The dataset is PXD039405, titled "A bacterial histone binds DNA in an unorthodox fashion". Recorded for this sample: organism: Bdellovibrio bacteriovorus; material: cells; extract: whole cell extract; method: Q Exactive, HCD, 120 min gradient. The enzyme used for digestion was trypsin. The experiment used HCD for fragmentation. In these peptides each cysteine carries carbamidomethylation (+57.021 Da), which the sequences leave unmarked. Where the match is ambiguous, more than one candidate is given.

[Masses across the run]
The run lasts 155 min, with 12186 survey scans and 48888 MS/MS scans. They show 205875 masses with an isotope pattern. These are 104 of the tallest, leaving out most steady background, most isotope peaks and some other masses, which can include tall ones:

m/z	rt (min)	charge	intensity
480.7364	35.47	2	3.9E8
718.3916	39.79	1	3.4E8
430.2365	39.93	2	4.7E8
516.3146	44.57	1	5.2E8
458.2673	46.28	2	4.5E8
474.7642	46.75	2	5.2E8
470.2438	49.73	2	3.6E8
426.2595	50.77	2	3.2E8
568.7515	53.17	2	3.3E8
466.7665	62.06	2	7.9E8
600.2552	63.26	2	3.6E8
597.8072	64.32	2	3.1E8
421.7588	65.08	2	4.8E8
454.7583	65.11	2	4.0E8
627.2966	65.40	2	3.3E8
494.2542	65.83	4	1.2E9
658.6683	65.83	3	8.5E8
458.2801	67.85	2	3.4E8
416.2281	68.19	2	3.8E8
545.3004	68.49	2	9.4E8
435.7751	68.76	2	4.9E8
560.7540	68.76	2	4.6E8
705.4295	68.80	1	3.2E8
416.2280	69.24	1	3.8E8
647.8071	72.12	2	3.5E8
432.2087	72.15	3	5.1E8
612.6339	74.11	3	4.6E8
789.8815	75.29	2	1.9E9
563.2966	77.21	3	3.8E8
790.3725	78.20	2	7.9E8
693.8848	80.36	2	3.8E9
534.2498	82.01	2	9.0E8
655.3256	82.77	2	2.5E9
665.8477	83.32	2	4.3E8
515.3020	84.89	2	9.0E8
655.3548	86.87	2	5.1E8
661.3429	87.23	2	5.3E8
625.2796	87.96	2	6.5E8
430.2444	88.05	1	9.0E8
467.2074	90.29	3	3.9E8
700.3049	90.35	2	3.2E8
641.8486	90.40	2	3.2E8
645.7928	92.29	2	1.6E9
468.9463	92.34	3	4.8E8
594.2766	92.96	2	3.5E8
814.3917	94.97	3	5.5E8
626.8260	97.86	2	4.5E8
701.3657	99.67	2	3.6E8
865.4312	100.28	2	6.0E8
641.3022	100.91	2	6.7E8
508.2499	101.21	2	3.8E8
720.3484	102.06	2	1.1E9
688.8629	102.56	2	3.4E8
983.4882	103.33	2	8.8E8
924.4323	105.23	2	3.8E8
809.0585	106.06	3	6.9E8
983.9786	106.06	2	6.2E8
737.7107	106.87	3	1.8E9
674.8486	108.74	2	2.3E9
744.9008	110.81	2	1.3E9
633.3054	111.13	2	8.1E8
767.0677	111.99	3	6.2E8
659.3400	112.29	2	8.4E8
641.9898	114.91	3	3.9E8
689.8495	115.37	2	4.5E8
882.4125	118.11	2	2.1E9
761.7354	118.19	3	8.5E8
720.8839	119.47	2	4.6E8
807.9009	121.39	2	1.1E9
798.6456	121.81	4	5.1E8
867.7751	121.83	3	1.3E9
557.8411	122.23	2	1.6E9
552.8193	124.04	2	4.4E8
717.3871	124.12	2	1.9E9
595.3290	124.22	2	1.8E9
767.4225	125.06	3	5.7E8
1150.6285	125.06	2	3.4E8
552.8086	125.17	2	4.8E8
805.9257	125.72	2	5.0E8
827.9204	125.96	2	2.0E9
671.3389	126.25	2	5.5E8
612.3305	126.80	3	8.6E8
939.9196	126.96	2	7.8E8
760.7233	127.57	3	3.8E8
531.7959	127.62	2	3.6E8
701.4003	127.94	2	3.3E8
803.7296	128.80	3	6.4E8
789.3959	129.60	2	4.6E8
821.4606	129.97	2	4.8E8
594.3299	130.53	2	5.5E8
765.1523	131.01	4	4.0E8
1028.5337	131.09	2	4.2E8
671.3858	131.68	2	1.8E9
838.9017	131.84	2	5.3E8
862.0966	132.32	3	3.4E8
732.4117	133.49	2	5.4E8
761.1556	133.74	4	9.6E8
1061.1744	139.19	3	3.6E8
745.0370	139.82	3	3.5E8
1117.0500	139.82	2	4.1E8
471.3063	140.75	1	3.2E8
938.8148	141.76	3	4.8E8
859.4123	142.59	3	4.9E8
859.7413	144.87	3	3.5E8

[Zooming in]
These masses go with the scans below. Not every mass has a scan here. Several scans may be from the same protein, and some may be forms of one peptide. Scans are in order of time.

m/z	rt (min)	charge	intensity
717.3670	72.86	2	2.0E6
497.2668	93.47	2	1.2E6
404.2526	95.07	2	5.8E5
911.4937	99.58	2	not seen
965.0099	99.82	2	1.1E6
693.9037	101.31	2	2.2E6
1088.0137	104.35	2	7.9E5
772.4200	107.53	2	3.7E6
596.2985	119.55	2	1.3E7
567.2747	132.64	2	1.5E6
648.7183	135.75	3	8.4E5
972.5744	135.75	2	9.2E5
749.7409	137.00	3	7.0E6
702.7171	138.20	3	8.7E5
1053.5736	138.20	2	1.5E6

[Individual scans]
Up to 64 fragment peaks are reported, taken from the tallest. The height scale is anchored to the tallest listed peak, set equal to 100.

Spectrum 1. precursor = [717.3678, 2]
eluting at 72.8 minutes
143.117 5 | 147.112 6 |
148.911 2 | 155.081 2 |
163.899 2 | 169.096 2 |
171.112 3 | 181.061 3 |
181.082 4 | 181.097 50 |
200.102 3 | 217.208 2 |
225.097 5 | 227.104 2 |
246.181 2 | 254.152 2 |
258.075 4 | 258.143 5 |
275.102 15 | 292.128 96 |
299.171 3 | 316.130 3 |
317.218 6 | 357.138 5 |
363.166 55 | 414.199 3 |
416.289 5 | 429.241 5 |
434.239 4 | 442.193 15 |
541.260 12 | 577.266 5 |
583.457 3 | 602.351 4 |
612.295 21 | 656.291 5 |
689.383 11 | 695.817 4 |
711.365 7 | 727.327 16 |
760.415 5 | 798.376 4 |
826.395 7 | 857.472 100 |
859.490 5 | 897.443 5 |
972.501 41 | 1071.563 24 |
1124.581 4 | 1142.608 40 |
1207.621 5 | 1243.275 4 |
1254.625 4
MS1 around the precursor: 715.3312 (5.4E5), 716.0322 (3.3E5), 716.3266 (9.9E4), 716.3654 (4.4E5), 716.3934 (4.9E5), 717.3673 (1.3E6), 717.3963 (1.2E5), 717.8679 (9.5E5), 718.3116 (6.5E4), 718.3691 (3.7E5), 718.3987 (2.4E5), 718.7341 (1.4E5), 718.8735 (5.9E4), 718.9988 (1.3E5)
Annotated peaks: 143.117 int AV-CO | 147.112 y1 | 169.096 int PA | 171.112 int AV | 200.102 int QA | 246.181 y2 | 275.102 b2-NH3 | 292.128 b2 | 299.171 int QAV | 317.218 y3 | 363.166 b3 | 414.199 int QAVD | 416.289 y4 | 429.241 y9^2 | 442.193 int PASGE | 541.260 int PASGEV | 577.266 b5 | 602.351 y6 | 689.383 y7 | 760.415 y8 | 857.472 y9 | 972.501 y10 | 1071.563 y11 | 1124.581 y12-H2O | 1142.608 y12
Sequences that fit:
- YQAVDPASGEVAVK (prob. 99%)

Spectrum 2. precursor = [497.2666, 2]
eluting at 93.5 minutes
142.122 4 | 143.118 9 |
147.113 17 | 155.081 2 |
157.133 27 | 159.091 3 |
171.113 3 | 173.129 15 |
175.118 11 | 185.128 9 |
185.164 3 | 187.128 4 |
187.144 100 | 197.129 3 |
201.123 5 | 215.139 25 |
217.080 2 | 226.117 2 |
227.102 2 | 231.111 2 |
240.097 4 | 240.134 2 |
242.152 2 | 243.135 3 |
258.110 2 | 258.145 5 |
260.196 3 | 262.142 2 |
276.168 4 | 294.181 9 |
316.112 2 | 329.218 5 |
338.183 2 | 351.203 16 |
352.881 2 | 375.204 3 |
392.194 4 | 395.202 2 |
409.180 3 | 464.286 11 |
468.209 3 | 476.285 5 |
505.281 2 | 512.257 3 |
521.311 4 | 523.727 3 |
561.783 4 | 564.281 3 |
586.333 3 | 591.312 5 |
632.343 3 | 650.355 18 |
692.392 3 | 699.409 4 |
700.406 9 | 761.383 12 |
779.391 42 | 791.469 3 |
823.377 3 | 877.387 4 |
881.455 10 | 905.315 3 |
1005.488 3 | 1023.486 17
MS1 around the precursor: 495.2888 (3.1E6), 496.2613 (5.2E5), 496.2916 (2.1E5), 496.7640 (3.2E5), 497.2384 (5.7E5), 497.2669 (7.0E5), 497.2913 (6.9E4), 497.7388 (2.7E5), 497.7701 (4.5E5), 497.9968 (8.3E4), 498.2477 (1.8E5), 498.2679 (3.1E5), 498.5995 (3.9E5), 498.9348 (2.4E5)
Annotated peaks: 143.118 int LG-CO | 147.113 y1 | 171.113 int LG | 187.144 a2 | 197.129 b2-H2O | 215.139 b2 | 243.135 int LE | 276.168 y2-H2O | 294.181 y2 | 316.112 int EGE | 351.203 y3 | 464.286 y4 | 632.343 y6-H2O | 650.355 y6 | 761.383 y7-H2O | 779.391 y7
Sequences that fit:
- TLEGELGFK (prob. 99%)

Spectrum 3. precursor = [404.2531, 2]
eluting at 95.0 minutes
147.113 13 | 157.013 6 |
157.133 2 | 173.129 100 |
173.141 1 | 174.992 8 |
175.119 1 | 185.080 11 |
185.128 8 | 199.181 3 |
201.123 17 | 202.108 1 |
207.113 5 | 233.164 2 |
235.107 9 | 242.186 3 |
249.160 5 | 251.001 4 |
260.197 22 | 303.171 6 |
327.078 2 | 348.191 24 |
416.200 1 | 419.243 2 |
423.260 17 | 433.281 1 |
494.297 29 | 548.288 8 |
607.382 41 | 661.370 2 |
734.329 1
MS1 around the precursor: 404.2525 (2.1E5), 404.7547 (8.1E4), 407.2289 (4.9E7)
Annotated peaks: 147.113 y1 | 157.133 int IA-CO | 173.129 a2 | 185.128 int IA | 201.123 b2 | 207.113 int AY-CO | 235.107 int AY | 242.186 y2-H2O | 260.197 y2 | 348.191 int IAY | 423.260 y3 | 494.297 y4 | 607.382 y5
Sequences that fit:
- SLIAYLK (prob. 99%)

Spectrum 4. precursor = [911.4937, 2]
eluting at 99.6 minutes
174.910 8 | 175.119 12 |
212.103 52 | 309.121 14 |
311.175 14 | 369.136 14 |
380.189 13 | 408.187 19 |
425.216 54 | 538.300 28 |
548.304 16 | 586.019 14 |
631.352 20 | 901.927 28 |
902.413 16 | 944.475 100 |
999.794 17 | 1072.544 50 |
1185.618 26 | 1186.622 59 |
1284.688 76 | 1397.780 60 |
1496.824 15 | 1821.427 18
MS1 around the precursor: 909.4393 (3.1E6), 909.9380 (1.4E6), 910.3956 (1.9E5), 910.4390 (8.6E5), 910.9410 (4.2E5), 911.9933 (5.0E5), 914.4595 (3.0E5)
Annotated peaks: 175.119 y1 | 212.103 b2 | 309.121 b3-NH3 | 408.187 b4-NH3 | 425.216 b4 | 538.300 b5 | 631.352 y6 | 944.475 y9 | 1072.544 y10 | 1185.618 y11 | 1284.688 y12 | 1397.780 y13 | 1496.824 y14
Sequences that fit:
- NPNVIVIQPTDNSALAR (prob. 99%)

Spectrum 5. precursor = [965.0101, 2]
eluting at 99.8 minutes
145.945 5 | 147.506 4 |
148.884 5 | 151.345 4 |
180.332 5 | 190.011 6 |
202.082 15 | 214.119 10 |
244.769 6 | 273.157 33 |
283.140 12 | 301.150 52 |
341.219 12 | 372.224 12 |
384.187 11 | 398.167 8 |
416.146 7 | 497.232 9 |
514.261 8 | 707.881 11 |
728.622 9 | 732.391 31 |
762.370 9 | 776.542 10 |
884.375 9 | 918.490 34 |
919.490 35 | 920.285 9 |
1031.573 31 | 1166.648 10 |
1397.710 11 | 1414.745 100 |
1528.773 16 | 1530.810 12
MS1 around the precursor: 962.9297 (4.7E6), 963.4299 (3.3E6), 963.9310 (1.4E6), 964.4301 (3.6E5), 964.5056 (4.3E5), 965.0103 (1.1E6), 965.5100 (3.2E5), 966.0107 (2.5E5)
Annotated peaks: 202.082 b3 | 214.119 int VN | 273.157 a4 | 283.140 b4-H2O | 301.150 b4 | 384.187 int PANT | 497.232 b6-NH3 | 514.261 b6 | 707.881 y13^2 | 732.391 y6 | 918.490 y8 | 919.490 y8 13C | 1031.573 y9 | 1414.745 y13
Sequences that fit:
- SGGVVNPANTISVQDLQTK isolated at M+1 (prob. 90%)

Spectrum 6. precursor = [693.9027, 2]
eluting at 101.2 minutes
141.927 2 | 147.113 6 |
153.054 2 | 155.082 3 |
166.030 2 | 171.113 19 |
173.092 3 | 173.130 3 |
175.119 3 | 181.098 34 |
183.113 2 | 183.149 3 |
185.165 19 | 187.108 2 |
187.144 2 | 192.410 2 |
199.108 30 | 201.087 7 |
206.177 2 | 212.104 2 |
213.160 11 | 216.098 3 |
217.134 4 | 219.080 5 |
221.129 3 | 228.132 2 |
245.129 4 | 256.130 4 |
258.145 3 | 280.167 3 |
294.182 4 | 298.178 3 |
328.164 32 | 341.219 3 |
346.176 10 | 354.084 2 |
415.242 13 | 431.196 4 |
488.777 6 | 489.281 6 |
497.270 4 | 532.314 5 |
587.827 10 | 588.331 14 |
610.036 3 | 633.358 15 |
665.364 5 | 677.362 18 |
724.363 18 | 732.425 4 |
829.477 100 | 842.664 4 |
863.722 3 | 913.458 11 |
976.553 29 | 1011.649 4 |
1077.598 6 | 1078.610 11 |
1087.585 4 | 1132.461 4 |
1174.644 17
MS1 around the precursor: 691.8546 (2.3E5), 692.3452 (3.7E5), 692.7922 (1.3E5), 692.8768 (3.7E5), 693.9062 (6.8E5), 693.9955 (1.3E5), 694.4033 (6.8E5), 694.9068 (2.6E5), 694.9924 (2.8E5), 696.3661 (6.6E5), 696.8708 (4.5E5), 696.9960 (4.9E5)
Annotated peaks: 147.113 y1 | 155.082 int TA-H2O | 171.113 int PT-CO | 173.092 int TA | 181.098 int PT-H2O | 185.165 a2 | 187.108 int SV | 199.108 int PT | 213.160 b2 | 216.098 int QS | 217.134 int FP-CO | 245.129 int FP | 280.167 int VPT-H2O | 298.178 int VPT | 328.164 int PTF-H2O | 346.176 int PTF | 415.242 y8^2 | 488.777 y9^2 | 489.281 y9^2 13C | 497.270 int PVTAQ | 532.314 y5 | 587.827 y11^2 | 588.331 y11^2 13C | 633.358 y6 | 732.425 y7 | 829.477 y8 | 976.553 y9 | 1077.598 y10 | 1174.644 y11
Sequences that fit:
- LVPTFPVTAQSVK (prob. 99%)

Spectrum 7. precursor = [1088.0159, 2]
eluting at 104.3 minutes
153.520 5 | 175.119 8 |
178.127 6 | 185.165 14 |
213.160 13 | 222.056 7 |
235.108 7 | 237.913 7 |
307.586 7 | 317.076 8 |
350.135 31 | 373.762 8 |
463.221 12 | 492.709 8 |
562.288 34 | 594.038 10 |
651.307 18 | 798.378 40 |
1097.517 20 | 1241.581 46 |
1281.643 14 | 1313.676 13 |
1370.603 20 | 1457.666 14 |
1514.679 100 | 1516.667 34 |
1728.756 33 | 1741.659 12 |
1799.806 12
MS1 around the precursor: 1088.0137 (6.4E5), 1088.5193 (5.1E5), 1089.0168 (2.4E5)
Annotated peaks: 175.119 y1 | 185.165 a2 | 213.160 b2 | 235.108 int YA | 350.135 int YAD | 463.221 y5 | 562.288 b5 | 651.307 y7 | 798.378 y8 | 1097.517 y11 | 1241.581 y13 | 1370.603 y14 | 1457.666 y15 | 1514.679 y16 | 1728.756 y18 | 1799.806 b18
Sequences that fit:
- IVYADVGSEGSAEVFSTSGGSR (prob. 99%)

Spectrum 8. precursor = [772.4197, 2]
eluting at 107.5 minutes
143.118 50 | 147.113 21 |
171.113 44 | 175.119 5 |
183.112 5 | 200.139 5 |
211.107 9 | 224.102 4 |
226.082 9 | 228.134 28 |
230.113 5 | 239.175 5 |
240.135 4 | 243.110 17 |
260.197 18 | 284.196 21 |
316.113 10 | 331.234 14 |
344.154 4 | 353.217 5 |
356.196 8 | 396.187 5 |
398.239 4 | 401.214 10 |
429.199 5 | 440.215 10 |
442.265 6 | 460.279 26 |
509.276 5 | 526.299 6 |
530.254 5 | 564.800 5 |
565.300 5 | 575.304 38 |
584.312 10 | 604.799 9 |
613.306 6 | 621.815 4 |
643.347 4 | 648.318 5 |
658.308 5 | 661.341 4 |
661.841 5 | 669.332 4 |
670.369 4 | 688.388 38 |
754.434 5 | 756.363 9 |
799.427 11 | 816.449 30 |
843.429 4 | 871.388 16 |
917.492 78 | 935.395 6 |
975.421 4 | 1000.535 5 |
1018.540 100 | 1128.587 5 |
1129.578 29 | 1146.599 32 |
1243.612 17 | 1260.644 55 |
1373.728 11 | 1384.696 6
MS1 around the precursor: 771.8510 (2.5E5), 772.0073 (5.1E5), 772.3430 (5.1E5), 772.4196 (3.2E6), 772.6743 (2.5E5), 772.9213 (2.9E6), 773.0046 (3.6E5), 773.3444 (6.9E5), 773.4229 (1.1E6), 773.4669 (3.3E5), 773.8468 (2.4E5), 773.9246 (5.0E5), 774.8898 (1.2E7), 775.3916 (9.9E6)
Annotated peaks: 143.118 a2 | 147.113 y1 | 171.113 b2 | 200.139 int LN-CO | 228.134 int LN | 230.113 int QT | 243.110 int NQ | 260.197 y2 | 284.196 b3 | 316.113 int DEA | 331.234 y3 | 344.154 int NQT | 398.239 b4 | 429.199 int LDEA | 442.265 y4-H2O | 460.279 y4 | 509.276 b5-NH3 | 526.299 b5 | 564.800 y10-H2O^2 | 565.300 y10-H2O^2 13C | 575.304 y5 | 621.815 y11-H2O^2 | 688.388 y6 | 799.427 y7-NH3 | 816.449 y7 | 917.492 y8 | 1000.535 y9-H2O | 1018.540 y9 | 1128.587 y10-H2O | 1129.578 y10-NH3 | 1146.599 y10 | 1243.612 y11-NH3 | 1260.644 y11 | 1373.728 y12
Sequences that fit:
- GILNQTTQLDEALK (prob. 99%)

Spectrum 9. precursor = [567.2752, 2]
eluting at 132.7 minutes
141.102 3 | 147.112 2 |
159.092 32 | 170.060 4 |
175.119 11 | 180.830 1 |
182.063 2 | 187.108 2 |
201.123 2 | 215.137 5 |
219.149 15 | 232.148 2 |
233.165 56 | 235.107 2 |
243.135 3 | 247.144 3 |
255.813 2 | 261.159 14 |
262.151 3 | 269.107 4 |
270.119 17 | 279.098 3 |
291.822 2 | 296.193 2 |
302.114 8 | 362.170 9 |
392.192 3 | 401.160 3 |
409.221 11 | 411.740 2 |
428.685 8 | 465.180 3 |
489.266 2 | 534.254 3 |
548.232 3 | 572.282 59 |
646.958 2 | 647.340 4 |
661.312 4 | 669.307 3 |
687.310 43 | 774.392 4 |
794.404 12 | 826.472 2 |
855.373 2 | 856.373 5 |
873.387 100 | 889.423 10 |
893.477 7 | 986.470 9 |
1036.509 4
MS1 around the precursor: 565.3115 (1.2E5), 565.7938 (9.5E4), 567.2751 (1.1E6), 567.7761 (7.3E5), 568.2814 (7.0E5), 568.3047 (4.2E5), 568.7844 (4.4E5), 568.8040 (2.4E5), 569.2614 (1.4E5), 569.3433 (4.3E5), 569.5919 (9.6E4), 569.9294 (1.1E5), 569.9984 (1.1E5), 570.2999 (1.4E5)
Annotated peaks: 159.092 W immonium | 175.119 y1 | 233.165 a2 | 235.107 int FS | 261.159 b2 | 262.151 y2 | 279.098 int DY | 302.114 int WD | 392.192 y3-NH3 | 409.221 y3 | 428.685 y6-NH3^2 | 572.282 y4 | 687.310 y5 | 855.373 y6-H2O | 873.387 y6 | 986.470 y7
Sequences that fit:
- FIWDYFSR (prob. 50%)
- FLWDYFSR (prob. 50%)
These differ only by I and L, which have the same mass.

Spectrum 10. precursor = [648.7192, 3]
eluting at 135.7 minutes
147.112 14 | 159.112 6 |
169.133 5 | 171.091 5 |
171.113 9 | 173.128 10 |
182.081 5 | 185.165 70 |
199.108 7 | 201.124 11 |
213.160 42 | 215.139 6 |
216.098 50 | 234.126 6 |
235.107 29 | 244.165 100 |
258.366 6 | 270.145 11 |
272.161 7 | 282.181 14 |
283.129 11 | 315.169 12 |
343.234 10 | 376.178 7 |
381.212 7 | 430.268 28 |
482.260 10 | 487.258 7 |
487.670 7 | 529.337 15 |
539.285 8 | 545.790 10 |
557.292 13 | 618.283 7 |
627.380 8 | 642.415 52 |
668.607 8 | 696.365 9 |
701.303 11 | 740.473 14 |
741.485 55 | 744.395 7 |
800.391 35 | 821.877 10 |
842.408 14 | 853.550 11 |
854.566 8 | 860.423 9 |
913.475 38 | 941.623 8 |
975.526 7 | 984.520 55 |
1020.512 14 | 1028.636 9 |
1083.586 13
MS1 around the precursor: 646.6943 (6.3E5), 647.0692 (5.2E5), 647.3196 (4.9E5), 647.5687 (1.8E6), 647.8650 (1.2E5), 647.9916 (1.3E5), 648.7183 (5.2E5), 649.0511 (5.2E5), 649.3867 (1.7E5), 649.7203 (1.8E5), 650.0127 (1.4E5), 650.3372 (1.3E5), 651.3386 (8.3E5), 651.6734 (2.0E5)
Annotated peaks: 147.112 y1 | 171.113 int PT-CO | 173.128 int SL-CO | 185.165 a2 | 199.108 int PT | 201.124 int SL | 213.160 b2 | 215.139 int LT | 235.107 int FS | 244.165 y2 | 272.161 int LTG | 343.234 y3 | 430.268 y4 | 529.337 y5 | 557.292 int PTSLTG | 642.415 y6 | 741.485 y7 | 854.566 y8 | 1028.636 y10
Sequences that fit:
- LVPTSLTGFSSLVLVSVPK (prob. 99%)

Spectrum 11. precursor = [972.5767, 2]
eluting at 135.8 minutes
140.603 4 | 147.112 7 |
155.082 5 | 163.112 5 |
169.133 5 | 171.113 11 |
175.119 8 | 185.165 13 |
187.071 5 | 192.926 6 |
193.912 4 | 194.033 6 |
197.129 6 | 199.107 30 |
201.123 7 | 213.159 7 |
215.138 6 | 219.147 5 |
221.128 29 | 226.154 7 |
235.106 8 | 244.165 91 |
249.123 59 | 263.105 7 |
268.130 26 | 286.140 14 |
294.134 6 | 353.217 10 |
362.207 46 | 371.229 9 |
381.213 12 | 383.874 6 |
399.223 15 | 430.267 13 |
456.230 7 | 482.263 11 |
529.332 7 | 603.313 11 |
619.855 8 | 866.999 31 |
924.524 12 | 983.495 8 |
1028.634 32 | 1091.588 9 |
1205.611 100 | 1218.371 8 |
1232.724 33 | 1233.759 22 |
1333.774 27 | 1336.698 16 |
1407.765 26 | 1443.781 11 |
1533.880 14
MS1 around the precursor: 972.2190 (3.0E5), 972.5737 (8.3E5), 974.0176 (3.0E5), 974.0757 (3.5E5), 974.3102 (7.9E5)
Same neutral mass as scan 10, in a different charge state and at about the same time. The peaks in common include that scan's b2, y1, y2, y4, y5 and y10.
Annotated peaks: 147.112 y1 | 185.165 a2 | 213.159 b2 | 226.154 y2-H2O | 244.165 y2 | 268.130 int PTS-H2O | 286.140 int PTS | 399.223 int PTSL | 430.267 y4 | 529.332 y5 | 1028.634 y10 | 1232.724 y12 | 1333.774 y13 | 1533.880 y15
Sequences that fit:
- LVPTSLTGFSSLVLVSVPK (prob. 99%)

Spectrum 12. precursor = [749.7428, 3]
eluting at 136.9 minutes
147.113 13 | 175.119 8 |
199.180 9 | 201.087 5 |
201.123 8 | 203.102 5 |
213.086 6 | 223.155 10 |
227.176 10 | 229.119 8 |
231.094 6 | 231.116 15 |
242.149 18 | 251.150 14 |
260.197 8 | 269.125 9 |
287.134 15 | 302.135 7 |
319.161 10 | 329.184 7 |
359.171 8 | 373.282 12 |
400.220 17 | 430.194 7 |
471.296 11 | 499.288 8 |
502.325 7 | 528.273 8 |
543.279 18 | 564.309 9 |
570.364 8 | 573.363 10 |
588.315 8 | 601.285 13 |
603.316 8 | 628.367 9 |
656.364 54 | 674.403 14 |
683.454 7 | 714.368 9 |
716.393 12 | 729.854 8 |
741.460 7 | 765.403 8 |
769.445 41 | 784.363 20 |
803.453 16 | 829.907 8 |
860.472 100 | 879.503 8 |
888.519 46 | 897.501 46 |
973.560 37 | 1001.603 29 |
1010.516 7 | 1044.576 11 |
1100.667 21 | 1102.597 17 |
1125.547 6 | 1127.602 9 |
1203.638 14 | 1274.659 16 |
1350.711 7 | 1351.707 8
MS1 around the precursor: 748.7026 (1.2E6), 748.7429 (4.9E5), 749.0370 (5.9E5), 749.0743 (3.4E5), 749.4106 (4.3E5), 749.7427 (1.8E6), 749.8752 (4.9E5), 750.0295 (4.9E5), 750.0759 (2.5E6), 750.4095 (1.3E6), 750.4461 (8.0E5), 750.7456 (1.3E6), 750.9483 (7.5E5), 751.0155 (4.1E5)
Annotated peaks: 147.113 y1 | 199.180 int LI-CO | 201.087 int AE | 201.123 int DL-CO | 227.176 int LI | 229.119 int DL | 242.149 int LQ | 260.197 y2 | 302.135 int ETA | 373.282 y3 | 430.194 b4 | 502.325 y4 | 543.279 b5 | 564.309 b10-H2O^2 | 573.363 y5 | 628.367 a6 | 656.364 b6 | 674.403 y6 | 714.368 b13-NH3^2 | 769.445 b7 | 803.453 y7 | 860.472 y8 | 879.503 b8-H2O | 897.501 b8 | 973.560 y9 | 1044.576 b9 | 1102.597 y10 | 1127.602 b10-H2O | 1203.638 y11 | 1274.659 b11 | 1350.711 y12 | 1351.707 y12 13C
Sequences that fit:
- KADDLILQFTELGETAELLK (prob. 99%)
Looks chimeric with: ASQLVLPLFLVDGK, 2+, precursor 750.45. Ions: 287.134 b3 | 319.161 y3 | 400.220 b4 | 499.288 b5 | 888.519 y8 | 1001.603 y9 | 1100.667 y10

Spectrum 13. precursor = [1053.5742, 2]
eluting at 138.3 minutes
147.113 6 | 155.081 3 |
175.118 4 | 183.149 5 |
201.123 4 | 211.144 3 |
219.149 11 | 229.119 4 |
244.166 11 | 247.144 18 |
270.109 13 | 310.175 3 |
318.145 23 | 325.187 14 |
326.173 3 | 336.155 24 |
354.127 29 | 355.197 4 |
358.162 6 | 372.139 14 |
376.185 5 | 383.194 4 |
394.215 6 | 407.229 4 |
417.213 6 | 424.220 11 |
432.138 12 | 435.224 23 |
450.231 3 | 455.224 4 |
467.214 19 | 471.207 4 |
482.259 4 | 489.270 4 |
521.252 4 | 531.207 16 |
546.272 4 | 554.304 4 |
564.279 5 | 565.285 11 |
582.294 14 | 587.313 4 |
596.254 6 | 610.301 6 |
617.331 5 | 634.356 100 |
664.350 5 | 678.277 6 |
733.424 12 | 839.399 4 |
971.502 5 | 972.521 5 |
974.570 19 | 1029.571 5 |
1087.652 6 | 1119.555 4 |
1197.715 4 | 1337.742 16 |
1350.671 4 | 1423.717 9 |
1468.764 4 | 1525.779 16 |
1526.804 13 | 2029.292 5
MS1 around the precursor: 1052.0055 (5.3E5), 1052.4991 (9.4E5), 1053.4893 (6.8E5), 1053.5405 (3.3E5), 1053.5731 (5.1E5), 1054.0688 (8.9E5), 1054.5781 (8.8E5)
Annotated peaks: 147.113 y1 | 270.109 int GPD | 310.175 y2 | 325.187 int PLN | 326.173 int PDL | 383.194 int GPDL | 424.220 y3 | 450.231 b5-H2O | 617.331 y5-NH3 | 634.356 y5 | 733.424 y6 | 974.570 y9 | 1087.652 y10 | 1337.742 y12 | 1468.764 y13
Sequences that fit:
- VVGPDLGMSYLGALVPLNYK (prob. 99%)

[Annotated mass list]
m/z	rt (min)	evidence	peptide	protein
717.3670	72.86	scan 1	YQAVDPASGEVAVK	rbsB
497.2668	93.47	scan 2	TLEGELGFK	Transcriptional regulator, LysR family (Q6MID3)
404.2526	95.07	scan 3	SLIAYLK	rbsB
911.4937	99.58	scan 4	NPNVIVIQPTDNSALAR	rbsB
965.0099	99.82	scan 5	SGGVVNPANTISVQDLQTK isolated at M+1	Transcriptional regulator, LysR family (Q6MID3)
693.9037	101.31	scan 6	LVPTFPVTAQSVK	rbsB
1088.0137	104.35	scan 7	IVYADVGSEGSAEVFSTSGGSR	rbsB
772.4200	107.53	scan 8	GILNQTTQLDEALK	rbsB
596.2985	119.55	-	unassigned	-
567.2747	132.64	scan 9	FIWDYFSR (I or L uncertain)	Transcriptional regulator, LysR family (Q6MID3)
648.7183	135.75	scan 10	LVPTSLTGFSSLVLVSVPK	rbsB
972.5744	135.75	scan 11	LVPTSLTGFSSLVLVSVPK	rbsB
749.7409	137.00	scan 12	KADDLILQFTELGETAELLK	Transcriptional regulator, LysR family (Q6MID3)
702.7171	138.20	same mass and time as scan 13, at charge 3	VVGPDLGMSYLGALVPLNYK	rbsB
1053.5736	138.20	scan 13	VVGPDLGMSYLGALVPLNYK	rbsB

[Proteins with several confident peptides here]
- Scans 1, 3, 4, 6, 7, 8, 10, 11 and 13: 8 peptides of D-ribose periplasmic binding protein (rbsB, Q6MLD7). These scans cover residues 87-100, 102-118, 208-221, 298-304, 313-325, 440-459, 473-494 and 540-558 of its 600 residues.
- Scans 2, 5, 9 and 12: 4 peptides of Transcriptional regulator, LysR family (Bd3229, Q6MID3). These scans cover residues 3-11, 32-51, 168-186 and 241-248 of its 255 residues.